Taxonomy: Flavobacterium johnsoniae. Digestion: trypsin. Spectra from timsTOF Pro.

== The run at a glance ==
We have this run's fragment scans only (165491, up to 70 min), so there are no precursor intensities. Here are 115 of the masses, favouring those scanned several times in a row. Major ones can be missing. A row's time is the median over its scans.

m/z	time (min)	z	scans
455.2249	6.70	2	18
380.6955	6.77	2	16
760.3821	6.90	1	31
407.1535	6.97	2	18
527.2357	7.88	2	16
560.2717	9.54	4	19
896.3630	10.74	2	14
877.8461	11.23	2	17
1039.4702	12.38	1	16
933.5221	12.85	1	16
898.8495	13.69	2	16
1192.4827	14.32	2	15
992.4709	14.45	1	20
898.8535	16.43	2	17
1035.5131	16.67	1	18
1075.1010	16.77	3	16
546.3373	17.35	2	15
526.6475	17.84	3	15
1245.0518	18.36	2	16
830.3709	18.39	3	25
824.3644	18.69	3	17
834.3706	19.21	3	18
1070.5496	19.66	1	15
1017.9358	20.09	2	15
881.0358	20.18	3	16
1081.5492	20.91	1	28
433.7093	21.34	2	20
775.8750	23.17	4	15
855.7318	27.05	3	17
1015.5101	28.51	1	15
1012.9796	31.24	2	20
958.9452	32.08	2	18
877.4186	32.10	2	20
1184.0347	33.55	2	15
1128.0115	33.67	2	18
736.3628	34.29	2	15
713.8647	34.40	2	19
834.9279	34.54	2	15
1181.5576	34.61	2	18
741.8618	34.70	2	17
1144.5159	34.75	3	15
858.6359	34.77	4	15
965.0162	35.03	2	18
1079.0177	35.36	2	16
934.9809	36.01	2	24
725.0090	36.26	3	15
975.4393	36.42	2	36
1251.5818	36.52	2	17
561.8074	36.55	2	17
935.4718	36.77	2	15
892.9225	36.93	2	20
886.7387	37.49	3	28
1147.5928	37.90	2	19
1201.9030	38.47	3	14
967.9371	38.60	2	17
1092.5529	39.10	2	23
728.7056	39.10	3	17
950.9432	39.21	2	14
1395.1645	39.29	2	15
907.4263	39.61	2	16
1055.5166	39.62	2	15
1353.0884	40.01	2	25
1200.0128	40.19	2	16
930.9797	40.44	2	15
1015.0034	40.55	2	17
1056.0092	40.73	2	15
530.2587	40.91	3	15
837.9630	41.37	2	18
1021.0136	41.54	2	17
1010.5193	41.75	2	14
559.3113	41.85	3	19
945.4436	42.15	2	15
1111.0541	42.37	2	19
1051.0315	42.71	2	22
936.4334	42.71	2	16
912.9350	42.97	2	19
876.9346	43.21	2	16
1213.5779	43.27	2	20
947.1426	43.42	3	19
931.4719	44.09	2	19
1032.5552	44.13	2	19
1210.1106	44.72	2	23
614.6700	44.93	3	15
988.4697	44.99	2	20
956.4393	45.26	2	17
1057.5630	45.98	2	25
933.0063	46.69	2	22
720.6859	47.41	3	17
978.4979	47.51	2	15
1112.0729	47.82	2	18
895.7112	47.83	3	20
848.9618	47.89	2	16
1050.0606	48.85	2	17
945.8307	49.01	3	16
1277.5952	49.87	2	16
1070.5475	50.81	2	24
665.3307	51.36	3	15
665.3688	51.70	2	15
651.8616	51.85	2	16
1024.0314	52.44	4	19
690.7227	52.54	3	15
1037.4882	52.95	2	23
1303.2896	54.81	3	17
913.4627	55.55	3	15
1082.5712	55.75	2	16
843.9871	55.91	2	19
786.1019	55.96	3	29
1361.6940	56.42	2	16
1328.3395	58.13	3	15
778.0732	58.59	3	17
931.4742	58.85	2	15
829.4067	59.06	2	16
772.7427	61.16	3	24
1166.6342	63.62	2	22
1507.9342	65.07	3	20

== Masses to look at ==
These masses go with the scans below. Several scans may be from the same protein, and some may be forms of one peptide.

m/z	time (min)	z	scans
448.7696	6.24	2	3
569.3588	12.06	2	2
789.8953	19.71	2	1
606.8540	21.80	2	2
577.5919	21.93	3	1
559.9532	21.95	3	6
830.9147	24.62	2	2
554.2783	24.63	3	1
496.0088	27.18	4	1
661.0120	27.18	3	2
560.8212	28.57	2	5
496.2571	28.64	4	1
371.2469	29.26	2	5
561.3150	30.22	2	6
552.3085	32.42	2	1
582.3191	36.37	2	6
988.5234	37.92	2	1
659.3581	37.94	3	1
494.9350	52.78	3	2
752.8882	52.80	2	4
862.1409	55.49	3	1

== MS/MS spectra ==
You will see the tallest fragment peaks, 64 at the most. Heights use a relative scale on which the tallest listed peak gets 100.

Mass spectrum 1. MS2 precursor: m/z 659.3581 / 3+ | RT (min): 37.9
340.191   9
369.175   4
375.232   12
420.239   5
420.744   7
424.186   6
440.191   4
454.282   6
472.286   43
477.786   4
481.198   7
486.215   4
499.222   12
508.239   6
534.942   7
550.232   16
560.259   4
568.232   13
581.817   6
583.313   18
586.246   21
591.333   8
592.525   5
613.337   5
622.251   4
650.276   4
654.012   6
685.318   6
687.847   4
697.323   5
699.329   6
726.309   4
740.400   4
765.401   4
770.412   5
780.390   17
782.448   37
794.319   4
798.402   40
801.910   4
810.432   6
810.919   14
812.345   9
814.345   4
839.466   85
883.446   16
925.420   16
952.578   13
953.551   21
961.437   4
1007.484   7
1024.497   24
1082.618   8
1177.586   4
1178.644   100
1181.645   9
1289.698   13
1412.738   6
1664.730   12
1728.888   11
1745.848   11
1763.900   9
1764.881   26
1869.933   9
Identified fragments: no assignments
Peptide: none found

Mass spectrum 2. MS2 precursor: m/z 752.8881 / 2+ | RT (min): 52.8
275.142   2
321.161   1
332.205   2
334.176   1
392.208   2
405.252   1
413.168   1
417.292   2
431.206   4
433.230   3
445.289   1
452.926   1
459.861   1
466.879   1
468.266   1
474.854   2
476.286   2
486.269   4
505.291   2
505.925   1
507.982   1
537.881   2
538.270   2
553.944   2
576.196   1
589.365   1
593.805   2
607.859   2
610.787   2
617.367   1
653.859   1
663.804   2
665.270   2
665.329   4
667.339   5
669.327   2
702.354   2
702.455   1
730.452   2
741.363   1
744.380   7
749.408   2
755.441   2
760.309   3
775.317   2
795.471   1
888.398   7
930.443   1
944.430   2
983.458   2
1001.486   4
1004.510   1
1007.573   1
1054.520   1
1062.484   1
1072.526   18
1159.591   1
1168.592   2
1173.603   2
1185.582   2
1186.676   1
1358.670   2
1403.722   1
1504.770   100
Identified fragments: 775.317 = y7, 888.398 = y8, 1001.486 = y9, 1072.526 = y10, 1403.722 = y13, 702.354 = y13²⁺, 617.367 = b6, 730.452 = b7, 1358.670 = b13, 1054.520 = y10-H2O, 1168.592 = y11-NH3, 486.269 = b5-H2O, 589.365 = a6, 702.455 = a7, 744.380 = precursor-NH3²⁺, 1504.770 = precursor
Peptide: TAFIALLAYADGEK + a sodium ion in place of a proton (+21.982 Da) (site open), toss-up
Source protein: Large ribosomal subunit protein uL2 (rplB, A5FMZ7), if the peptide is right

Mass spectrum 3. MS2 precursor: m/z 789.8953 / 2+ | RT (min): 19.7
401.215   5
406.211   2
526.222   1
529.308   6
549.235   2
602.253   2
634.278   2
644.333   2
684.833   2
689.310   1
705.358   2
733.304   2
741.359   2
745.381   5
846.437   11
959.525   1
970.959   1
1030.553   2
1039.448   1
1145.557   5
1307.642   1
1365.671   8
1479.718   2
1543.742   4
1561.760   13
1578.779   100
Identified fragments: 401.215 = y3, 529.308 = y4, 644.333 = y5, 745.381 = y6, 846.437 = y7, 959.525 = y8, 1030.553 = y9, 1145.557 = y10, 1365.671 = y12, 1479.718 = y13, 549.235 = b5, 602.253 = b6-H2O, 1578.779 = precursor
Peptide: VNGYDAITTDKPER, near certain
Source protein: Large ribosomal subunit protein uL2 (rplB, A5FMZ7)

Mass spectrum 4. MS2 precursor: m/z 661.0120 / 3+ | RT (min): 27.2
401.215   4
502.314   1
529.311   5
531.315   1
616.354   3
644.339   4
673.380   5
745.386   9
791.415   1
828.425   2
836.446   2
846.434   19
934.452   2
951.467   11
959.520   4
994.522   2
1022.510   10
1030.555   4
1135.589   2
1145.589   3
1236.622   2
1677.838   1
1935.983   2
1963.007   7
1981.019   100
Compared with scan 3, this peptide measures about 402.24 Da heavier. Shared peaks include that scan's y3, y4, y5, y6, y7, y8 and y9. Moved by the same mass: that scan's b5 to 951.467 (b8 here).
Identified fragments: 401.215 = y3, 529.311 = y4, 644.339 = y5, 745.386 = y6, 846.434 = y7, 959.520 = y8, 1030.555 = y9, 1145.589 = y10, 502.314 = b4, 616.354 = b5, 673.380 = b6, 836.446 = b7, 951.467 = b8, 1022.510 = b9, 1135.589 = b10, 828.425 = y7-H2O, 934.452 = b8-NH3, 1981.019 = precursor
Peptide: FRVVNGYDAITTDKPER, near certain
Source protein: Large ribosomal subunit protein uL2 (rplB, A5FMZ7)

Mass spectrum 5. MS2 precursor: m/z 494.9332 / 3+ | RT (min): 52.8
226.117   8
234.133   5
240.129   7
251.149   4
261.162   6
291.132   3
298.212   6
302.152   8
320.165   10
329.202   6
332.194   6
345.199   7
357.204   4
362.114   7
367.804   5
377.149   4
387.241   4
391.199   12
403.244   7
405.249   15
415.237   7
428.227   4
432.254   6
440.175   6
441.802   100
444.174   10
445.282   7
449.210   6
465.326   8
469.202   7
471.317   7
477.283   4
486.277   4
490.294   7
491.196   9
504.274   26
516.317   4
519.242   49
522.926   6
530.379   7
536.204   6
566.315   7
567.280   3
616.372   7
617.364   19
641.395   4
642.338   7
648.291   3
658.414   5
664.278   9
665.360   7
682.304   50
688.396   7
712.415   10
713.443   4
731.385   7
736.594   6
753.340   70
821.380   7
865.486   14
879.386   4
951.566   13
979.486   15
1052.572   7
Identified fragments: 519.242 = y5, 682.304 = y6, 753.340 = y7, 320.165 = b3, 504.274 = b5, 617.364 = b6, 302.152 = b3-H2O, 415.237 = b4-H2O, 486.277 = b5-H2O, 298.212 = int(IAL), 332.194 = int(AFI), 445.282 = int(FIAL)
Peptide: TAFIALLAYADGEK, very likely
Source protein: Large ribosomal subunit protein uL2 (rplB, A5FMZ7)

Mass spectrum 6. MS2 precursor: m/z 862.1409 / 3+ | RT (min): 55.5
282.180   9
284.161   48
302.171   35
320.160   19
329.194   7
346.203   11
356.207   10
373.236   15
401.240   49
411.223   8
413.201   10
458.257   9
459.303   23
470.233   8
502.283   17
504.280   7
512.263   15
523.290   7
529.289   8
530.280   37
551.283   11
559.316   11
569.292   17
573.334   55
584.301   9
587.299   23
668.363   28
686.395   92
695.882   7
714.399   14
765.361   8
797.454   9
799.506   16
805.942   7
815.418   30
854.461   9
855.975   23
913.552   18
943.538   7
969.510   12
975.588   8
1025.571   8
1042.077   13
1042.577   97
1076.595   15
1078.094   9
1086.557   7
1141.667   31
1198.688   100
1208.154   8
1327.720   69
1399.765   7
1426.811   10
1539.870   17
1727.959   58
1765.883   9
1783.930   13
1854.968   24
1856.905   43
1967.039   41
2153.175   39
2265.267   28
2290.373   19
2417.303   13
Compared with scan 5, this peptide measures about 1101.62 Da heavier. The peaks in common include that scan's b3 and b5. Moved by the same mass: that scan's y6 to 1783.930 (y16 here), y7 to 1854.968 (y17 here).
Identified fragments: 559.316 = y5, 1783.930 = y16, 1854.968 = y17, 1076.595 = y20²⁺, 2265.267 = y21, 320.160 = b3, 504.280 = b5, 1765.883 = y16-H2O, 969.510 = b18-NH3²⁺
Peptide: TAFIALLAYADGEKTYIIAQNGLK, very likely
Source protein: Large ribosomal subunit protein uL2 (rplB, A5FMZ7)

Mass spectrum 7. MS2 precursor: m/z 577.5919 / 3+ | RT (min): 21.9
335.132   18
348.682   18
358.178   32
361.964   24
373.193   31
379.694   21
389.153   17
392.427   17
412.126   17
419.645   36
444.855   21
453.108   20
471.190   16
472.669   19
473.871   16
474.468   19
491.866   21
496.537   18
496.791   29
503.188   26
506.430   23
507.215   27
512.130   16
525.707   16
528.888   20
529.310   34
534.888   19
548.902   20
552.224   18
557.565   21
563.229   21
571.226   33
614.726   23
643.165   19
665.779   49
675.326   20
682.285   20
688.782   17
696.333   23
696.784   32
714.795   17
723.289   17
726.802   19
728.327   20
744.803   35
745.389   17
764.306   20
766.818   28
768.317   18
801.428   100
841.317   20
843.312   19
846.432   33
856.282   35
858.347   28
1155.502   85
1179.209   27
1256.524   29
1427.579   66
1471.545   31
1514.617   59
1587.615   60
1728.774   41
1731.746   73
Identified fragments: 529.310 = y4, 745.389 = y6, 373.193 = y6²⁺, 846.432 = y7, 766.818 = y13²⁺, 665.779 = b12²⁺, 1427.579 = b13, 1514.617 = y13-H2O
Peptide: VVNGYDAITTDKPER plus an iron(III) ion in place of three protons (+52.911 Da), site not determined, toss-up
Source protein: Large ribosomal subunit protein uL2 (rplB, A5FMZ7), if the peptide is right

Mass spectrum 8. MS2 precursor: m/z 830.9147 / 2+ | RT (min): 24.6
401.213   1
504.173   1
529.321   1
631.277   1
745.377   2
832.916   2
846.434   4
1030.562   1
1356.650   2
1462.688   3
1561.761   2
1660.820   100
Identified fragments: 401.213 = y3, 745.377 = y6, 846.434 = y7, 1030.562 = y9, 1462.688 = y13, 1561.761 = y14, 631.277 = b6, 1660.820 = precursor
Peptide: VVN(-17.03)GYDAITTDKPER, long shot
Source protein: Large ribosomal subunit protein uL2 (rplB, A5FMZ7), if the peptide is right

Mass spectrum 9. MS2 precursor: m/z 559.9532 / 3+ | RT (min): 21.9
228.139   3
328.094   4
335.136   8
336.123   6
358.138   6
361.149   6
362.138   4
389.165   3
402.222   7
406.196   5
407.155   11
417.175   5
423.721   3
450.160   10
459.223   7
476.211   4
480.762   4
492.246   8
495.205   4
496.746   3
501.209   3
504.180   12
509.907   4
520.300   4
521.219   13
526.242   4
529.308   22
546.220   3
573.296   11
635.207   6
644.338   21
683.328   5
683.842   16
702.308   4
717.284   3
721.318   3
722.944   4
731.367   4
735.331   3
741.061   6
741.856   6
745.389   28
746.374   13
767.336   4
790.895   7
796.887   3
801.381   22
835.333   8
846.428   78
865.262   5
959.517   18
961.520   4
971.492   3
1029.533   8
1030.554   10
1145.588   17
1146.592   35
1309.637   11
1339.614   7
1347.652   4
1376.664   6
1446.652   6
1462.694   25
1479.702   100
Against scan 3, the neutral mass is about 99.06 Da heavier. Shared peaks include scan 3's y4, y5, y6, y7, y8, y9 and y13.
Identified fragments: 529.308 = y4, 644.338 = y5, 745.389 = y6, 846.428 = y7, 423.721 = y7²⁺, 959.517 = y8, 1030.554 = y9, 1145.588 = y10, 573.296 = y10²⁺, 683.328 = y12²⁺, 1479.702 = y13, 1347.652 = y12-H2O, 1462.694 = y13-NH3, 702.308 = b7-NH3, 335.136 = int(NGY), 407.155 = int(GYDA), 450.160 = int(NGYD)
Peptide: VVNGYDAITTDKPER, near certain
Source protein: Large ribosomal subunit protein uL2 (rplB, A5FMZ7)

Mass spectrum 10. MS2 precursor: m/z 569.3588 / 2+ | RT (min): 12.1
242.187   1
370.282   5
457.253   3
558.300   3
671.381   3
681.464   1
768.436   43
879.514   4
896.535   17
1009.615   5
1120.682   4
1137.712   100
Identified fragments: 457.253 = y4, 558.300 = y5, 671.381 = y6, 768.436 = y7, 896.535 = y8, 1009.615 = y9, 242.187 = b2, 370.282 = b3, 681.464 = b6, 879.514 = y8-NH3, 1137.712 = precursor
Peptide: KLKPITPGQR, near certain
Source protein: Large ribosomal subunit protein uL2 (rplB, A5FMZ7)

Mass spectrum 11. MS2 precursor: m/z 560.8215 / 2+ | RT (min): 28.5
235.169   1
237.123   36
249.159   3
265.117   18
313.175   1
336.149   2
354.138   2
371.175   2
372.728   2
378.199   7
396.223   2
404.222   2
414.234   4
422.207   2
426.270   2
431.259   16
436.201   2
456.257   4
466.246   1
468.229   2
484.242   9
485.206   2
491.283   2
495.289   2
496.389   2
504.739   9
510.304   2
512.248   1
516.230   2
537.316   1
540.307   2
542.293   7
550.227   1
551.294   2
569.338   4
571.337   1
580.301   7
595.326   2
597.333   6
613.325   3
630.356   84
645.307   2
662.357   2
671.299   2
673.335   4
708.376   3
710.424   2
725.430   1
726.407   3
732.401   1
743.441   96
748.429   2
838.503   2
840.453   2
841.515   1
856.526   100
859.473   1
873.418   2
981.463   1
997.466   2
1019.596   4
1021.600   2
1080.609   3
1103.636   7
Identified fragments: 431.259 = y4, 630.356 = y6, 743.441 = y7, 856.526 = y8, 1019.596 = y9, 510.304 = y9²⁺, 265.117 = b2, 378.199 = b3, 491.283 = b4, 414.234 = y4-NH3, 542.293 = y5-NH3, 613.325 = y6-NH3, 726.407 = y7-NH3, 237.123 = a2, 426.270 = int(IIAQ)
Peptide: TYIIAQNGLK, near certain
Source protein: Large ribosomal subunit protein uL2 (rplB, A5FMZ7)

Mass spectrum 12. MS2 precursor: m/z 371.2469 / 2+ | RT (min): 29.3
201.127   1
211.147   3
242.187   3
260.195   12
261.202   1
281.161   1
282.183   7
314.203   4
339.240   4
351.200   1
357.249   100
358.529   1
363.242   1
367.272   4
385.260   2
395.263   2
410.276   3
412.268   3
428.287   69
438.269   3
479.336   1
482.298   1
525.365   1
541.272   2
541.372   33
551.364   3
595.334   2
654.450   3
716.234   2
Identified fragments: 260.195 = y2, 357.249 = y3, 428.287 = y4, 541.372 = y5, 654.450 = y6, 201.127 = b2, 314.203 = b3, 482.298 = b5, 242.187 = y2-H2O, 339.240 = y3-H2O, 410.276 = y4-H2O, 282.183 = int(IAP), 395.263 = int(LIAP)
Peptide: SLIAPIK, very likely
Source protein: Large ribosomal subunit protein uL2 (rplB, A5FMZ7)

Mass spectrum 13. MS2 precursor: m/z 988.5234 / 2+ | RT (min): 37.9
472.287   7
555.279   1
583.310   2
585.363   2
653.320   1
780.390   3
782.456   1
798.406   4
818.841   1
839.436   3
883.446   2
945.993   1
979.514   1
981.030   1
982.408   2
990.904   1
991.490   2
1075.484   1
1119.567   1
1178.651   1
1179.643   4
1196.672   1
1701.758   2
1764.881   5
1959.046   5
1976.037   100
Identified fragments: 472.287 = y4, 585.363 = y5, 782.456 = y7, 1178.651 = y11, 583.310 = b6, 798.406 = b8, 780.390 = b8-H2O, 1119.567 = b11-H2O, 979.514 = precursor-H2O²⁺, 1976.037 = precursor
Peptide: LVSGPESQPEIGNT(-18.01)LPLSR, long shot; alternatively LVSGPES(-18.01)QPEIGNTLPLSR, long shot
The doubt is over which residue is modified.
Source protein: Large ribosomal subunit protein uL2 (rplB, A5FMZ7), if the peptide is right

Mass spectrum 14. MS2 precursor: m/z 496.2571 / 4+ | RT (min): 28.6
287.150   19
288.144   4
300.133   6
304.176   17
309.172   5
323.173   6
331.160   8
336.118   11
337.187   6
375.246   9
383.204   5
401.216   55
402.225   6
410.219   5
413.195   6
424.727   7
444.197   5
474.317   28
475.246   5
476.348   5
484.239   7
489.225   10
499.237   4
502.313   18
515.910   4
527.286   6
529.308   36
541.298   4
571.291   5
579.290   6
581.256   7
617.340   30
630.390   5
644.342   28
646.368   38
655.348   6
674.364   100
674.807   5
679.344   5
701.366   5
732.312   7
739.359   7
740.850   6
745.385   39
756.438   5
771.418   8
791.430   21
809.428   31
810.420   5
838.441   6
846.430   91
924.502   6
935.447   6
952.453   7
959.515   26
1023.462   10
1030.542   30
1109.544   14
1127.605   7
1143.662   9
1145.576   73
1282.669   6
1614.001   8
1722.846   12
Against scan 4, the neutral mass is about 0.99 Da heavier. The peaks in common include scan 4's y3, y4, y5, y6, y7, y8, y9 and y10. Moved by the same mass: that scan's b5 to 617.340, b6 to 674.364, b8 to 952.453.
Identified fragments: 401.216 = y3, 529.308 = y4, 644.342 = y5, 745.385 = y6, 846.430 = y7, 959.515 = y8, 1030.542 = y9, 1145.576 = y10, 740.850 = y13²⁺, 304.176 = b2, 502.313 = b4, 617.340 = b5, 309.172 = b5²⁺, 674.364 = b6, 952.453 = b8, 383.204 = y3-H2O, 287.150 = b2-NH3, 375.246 = a3, 474.317 = a4, 646.368 = a6, 336.118 = int(N(+0.98)GY)
Peptide: FRVVN(+0.98)GYDAITTDKPER, near certain
Source protein: Large ribosomal subunit protein uL2 (rplB, A5FMZ7)

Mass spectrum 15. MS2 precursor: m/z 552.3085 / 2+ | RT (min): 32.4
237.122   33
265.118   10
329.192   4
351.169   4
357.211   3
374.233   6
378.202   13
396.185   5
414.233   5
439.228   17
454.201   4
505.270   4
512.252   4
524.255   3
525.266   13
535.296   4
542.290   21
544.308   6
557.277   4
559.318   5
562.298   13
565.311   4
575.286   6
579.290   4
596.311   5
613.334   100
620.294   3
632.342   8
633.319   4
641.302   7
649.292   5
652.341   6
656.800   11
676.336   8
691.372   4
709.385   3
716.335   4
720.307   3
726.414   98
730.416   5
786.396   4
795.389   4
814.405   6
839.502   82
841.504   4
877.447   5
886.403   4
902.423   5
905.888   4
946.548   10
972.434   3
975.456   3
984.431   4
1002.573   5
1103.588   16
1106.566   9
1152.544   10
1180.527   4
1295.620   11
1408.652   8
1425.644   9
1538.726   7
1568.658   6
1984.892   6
Against scan 11, the neutral mass is about 17.03 Da lighter. Recurring here: scan 11's b2 and b3. Shifted by that mass: scan 11's y4 to 414.233, y6 to 613.334, y7 to 726.414, y8 to 839.502, y9 to 1002.573.
Identified fragments: 414.233 = y4, 542.290 = y5, 613.334 = y6, 726.414 = y7, 839.502 = y8, 1002.573 = y9, 265.118 = b2, 378.202 = b3, 525.266 = y5-NH3, 596.311 = y6-NH3, 709.385 = y7-NH3, 544.308 = b5-H2O, 237.122 = a2, 396.185 = int(QN(-17.03)GL)
Peptide: TYIIAQN(-17.03)GLK, toss-up; alternatively TYIIAQ(-17.03)NGLK, long shot
The doubt is over which residue is modified.
Source protein: Large ribosomal subunit protein uL2 (rplB, A5FMZ7), if the peptide is right

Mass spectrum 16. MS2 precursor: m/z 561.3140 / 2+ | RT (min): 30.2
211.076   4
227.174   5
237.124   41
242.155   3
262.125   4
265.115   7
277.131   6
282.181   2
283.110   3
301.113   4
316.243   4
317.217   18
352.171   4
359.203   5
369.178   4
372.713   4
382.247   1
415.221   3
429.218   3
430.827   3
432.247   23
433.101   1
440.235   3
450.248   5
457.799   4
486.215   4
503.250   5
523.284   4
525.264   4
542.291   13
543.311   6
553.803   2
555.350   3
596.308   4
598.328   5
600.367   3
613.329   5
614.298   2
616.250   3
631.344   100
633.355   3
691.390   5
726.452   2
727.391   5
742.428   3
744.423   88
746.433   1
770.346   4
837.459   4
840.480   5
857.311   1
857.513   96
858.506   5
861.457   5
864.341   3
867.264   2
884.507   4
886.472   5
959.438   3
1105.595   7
Compared with scan 11, this peptide measures about 0.98 Da heavier. The peaks in common include scan 11's b2. Moved by the same mass: scan 11's y4 to 432.247, y6 to 631.344, y7 to 744.423, y8 to 857.513.
Identified fragments: 317.217 = y3, 432.247 = y4, 631.344 = y6, 744.423 = y7, 372.713 = y7²⁺, 857.513 = y8, 265.115 = b2, 415.221 = y4-NH3, 727.391 = y7-NH3, 840.480 = y8-NH3, 237.124 = a2, 227.174 = int(II), 301.113 = int(QN(+0.98)G)
Peptide: TYIIAQN(+0.98)GLK, near certain
Source protein: Large ribosomal subunit protein uL2 (rplB, A5FMZ7)

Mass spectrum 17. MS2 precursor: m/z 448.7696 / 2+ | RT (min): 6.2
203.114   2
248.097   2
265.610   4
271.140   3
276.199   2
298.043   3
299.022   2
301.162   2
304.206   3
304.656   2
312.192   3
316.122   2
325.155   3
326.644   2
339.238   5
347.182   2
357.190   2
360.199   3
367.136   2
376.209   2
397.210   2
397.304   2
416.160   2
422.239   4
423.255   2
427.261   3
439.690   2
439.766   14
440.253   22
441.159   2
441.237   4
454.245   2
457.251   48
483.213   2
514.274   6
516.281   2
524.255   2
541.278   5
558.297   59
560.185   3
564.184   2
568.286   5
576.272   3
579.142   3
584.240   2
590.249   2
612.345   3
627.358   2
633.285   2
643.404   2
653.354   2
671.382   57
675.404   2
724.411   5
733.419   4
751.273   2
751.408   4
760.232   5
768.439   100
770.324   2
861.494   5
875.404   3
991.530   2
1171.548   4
Against scan 10, this peptide measures about 241.18 Da lighter. Recurring here: that scan's y4, y5, y6 and y7.
Identified fragments: 360.199 = y3, 457.251 = y4, 558.297 = y5, 671.382 = y6, 768.439 = y7, 339.238 = b3, 541.278 = y5-NH3, 271.140 = y5-NH3²⁺, 751.408 = y7-NH3, 376.209 = y7-NH3²⁺, 423.255 = b4-NH3, 439.766 = precursor-H2O²⁺, 440.253 = precursor-NH3²⁺, 312.192 = int(PIT)
Peptide: KPITPGQR, near certain
Source protein: Large ribosomal subunit protein uL2 (rplB, A5FMZ7)

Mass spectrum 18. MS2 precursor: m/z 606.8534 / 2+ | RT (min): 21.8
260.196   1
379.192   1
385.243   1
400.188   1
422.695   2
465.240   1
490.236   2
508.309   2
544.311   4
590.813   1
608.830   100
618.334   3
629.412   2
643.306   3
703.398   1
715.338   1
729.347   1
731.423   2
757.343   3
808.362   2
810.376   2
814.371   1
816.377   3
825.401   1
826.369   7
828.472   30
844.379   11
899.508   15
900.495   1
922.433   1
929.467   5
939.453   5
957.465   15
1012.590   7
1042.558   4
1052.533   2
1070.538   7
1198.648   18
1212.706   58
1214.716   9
Against scan 12, this peptide measures about 471.21 Da heavier. Moved by the same mass: scan 12's y2 to 731.423 (y7 here), y3 to 828.472 (y8 here), y4 to 899.508 (y9 here), y5 to 1012.590 (y10 here).
Identified fragments: 490.236 = y5, 618.334 = y6, 731.423 = y7, 828.472 = y8, 899.508 = y9, 1012.590 = y10, 385.243 = b4, 1212.706 = precursor
Peptide: SLIAPIKNSGGR, near certain
Source protein: Large ribosomal subunit protein uL2 (rplB, A5FMZ7)

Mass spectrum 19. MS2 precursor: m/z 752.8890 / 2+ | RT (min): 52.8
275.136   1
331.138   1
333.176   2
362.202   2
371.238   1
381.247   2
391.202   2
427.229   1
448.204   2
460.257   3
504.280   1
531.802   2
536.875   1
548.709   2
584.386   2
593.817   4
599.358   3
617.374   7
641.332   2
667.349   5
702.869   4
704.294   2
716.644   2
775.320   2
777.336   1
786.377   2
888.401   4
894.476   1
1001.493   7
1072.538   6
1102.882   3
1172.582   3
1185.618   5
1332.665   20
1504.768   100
Compared with scan 5, the neutral mass is about 21.99 Da heavier. The peaks in common include that scan's b5 and b6. Moved by the same mass: that scan's y6 to 704.294, y7 to 775.320.
Identified fragments: 333.176 = y3, 704.294 = y6, 775.320 = y7, 888.401 = y8, 1001.493 = y9, 1072.538 = y10, 1185.618 = y11, 1332.665 = y12, 504.280 = b5, 617.374 = b6, 1172.582 = b11, 599.358 = b6-H2O, 1504.768 = precursor
Peptide: TAFIALLAYADGEK, carrying a sodium ion in place of a proton (+21.982 Da) at an undetermined site, very likely
Source protein: Large ribosomal subunit protein uL2 (rplB, A5FMZ7)

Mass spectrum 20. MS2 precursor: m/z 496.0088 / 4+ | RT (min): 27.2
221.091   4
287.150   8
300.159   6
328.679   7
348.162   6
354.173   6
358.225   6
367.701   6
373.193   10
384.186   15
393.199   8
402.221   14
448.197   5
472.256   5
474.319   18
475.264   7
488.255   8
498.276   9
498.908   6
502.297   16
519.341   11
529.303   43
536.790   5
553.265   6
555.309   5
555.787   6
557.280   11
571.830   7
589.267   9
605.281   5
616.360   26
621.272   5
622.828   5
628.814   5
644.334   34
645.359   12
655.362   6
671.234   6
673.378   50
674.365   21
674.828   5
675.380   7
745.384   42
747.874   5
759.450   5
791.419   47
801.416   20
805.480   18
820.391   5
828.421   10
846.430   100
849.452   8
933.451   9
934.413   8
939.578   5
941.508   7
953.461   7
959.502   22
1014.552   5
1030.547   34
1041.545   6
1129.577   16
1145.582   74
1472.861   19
The same neutral mass as scan 4, at another charge and at about the same time. The peaks in common include scan 4's b6, y4, y5, y6, y7, y8, y9 and y10.
Identified fragments: 529.303 = y4, 644.334 = y5, 745.384 = y6, 373.193 = y6²⁺, 846.430 = y7, 959.502 = y8, 1030.547 = y9, 1145.582 = y10, 616.360 = b5, 673.378 = b6, 384.186 = y3-NH3, 828.421 = y7-H2O, 941.508 = y8-H2O, 674.828 = y12-NH3²⁺, 287.150 = b2-NH3, 655.362 = b6-H2O, 328.679 = b6-NH3²⁺, 933.451 = b8-H2O, 221.091 = int(GY)
Peptide: FRVVNGYDAITTDKPER, near certain
Source protein: Large ribosomal subunit protein uL2 (rplB, A5FMZ7)

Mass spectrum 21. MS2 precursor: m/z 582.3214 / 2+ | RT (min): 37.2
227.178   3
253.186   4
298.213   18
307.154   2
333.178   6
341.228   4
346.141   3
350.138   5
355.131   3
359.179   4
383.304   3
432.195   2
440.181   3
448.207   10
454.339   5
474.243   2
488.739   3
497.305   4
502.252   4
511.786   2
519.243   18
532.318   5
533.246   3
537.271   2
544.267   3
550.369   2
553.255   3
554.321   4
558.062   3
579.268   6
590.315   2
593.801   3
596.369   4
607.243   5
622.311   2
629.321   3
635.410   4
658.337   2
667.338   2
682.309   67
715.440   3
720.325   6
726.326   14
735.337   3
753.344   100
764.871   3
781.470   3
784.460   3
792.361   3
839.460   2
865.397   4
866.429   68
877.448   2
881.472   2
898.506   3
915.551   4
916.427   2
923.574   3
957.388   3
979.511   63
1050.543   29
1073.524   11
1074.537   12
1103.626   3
Compared with scan 5, the neutral mass is about 319.15 Da lighter. Shared peaks include scan 5's y5, y6 and y7. Shifted by that mass: scan 5's b6 to 298.213 (b3 here).
Identified fragments: 333.178 = y3, 448.207 = y4, 519.243 = y5, 682.309 = y6, 753.344 = y7, 866.429 = y8, 979.511 = y9, 1050.543 = y10, 298.213 = b3, 735.337 = y7-H2O, 227.178 = int(LL), 350.138 = int(YAD)
Peptide: IALLAYADGEK, near certain
Source protein: Large ribosomal subunit protein uL2 (rplB, A5FMZ7)

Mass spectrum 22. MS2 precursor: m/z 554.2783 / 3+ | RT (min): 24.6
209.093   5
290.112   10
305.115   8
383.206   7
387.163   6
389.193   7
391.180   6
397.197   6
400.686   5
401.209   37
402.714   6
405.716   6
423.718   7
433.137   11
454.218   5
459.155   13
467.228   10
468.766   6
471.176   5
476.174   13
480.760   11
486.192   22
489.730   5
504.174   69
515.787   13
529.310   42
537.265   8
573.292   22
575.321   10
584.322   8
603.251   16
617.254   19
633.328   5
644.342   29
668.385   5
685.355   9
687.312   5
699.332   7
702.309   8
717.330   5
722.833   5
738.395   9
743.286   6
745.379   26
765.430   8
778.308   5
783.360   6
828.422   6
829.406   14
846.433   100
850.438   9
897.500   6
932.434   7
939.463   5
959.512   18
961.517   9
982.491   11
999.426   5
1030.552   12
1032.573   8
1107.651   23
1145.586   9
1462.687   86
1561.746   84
Compared with scan 9, the neutral mass is about 17.02 Da lighter. Shared peaks include that scan's y5, y6, y7, y7²⁺, y8, y9, y10 and y10²⁺. Moved by the same mass: scan 9's y13 to 1462.687.
Identified fragments: 401.209 = y3, 529.310 = y4, 644.342 = y5, 745.379 = y6, 846.433 = y7, 423.718 = y7²⁺, 959.512 = y8, 1030.552 = y9, 515.787 = y9²⁺, 1145.586 = y10, 573.292 = y10²⁺, 1462.687 = y13, 1561.746 = y14, 702.309 = b7, 383.206 = y3-H2O, 828.422 = y7-H2O, 829.406 = y7-NH3, 722.833 = y13-H2O²⁺, 433.137 = int(N(-17.03)GYD)
Peptide: VVN(-17.03)GYDAITTDKPER, likely
Source protein: Large ribosomal subunit protein uL2 (rplB, A5FMZ7), if the peptide is right

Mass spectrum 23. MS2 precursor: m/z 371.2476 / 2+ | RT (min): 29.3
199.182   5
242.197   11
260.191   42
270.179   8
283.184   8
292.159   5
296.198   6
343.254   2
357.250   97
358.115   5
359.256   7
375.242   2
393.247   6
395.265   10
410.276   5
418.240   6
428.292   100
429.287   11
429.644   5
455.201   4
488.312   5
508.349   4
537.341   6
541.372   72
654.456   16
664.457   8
The same precursor as scan 12 and at about the same time. The peaks in common include that scan's y3, y4, y5 and y6.
Identified fragments: 357.250 = y3, 428.292 = y4, 541.372 = y5, 654.456 = y6, 410.276 = y4-H2O, 296.198 = b3-H2O, 395.265 = int(LIAP)
Peptide: SLIAPIK, very likely
Source protein: Large ribosomal subunit protein uL2 (rplB, A5FMZ7)

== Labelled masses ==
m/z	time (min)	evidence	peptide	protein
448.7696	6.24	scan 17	KPITPGQR	rplB
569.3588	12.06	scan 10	KLKPITPGQR	rplB
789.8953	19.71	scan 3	VNGYDAITTDKPER	rplB
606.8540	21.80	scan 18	SLIAPIKNSGGR	rplB
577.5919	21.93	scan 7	VVNGYDAITTDKPER with an iron(III) ion in place of three protons (+52.911 Da); the site is not settled (only a guess)	rplB, if the peptide is right
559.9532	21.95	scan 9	VVNGYDAITTDKPER	rplB
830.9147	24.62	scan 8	VVN(-17.03)GYDAITTDKPER (only a guess)	rplB, if the peptide is right
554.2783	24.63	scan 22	VVN(-17.03)GYDAITTDKPER (uncertain)	rplB, if the peptide is right
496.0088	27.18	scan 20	FRVVNGYDAITTDKPER	rplB
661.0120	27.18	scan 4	FRVVNGYDAITTDKPER	rplB
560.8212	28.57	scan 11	TYIIAQNGLK	rplB
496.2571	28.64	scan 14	FRVVN(+0.98)GYDAITTDKPER	rplB
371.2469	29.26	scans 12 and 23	SLIAPIK	rplB
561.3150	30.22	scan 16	TYIIAQN(+0.98)GLK	rplB
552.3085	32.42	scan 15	TYIIAQN(-17.03)GLK (uncertain)	rplB, if the peptide is right
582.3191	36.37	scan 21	IALLAYADGEK	rplB
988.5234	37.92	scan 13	LVSGPESQPEIGNT(-18.01)LPLSR (only a guess)	rplB, if the peptide is right
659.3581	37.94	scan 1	no label	-
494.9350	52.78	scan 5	TAFIALLAYADGEK	rplB
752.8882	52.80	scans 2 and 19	TAFIALLAYADGEK with a sodium ion in place of a proton (+21.982 Da) (unlocalised)	rplB
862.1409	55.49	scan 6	TAFIALLAYADGEKTYIIAQNGLK	rplB

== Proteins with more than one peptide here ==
- Scans 3, 4, 5, 6, 9, 10, 11, 12, 14, 16, 17, 18, 19, 20, 21 and 23: 11 peptides of Large ribosomal subunit protein uL2 (rplB, A5FMZ7). These scans cover residues 5-43 and 88-111 of its 274 residues. Scans 2, 7, 8, 13, 15 and 22 may belong here too.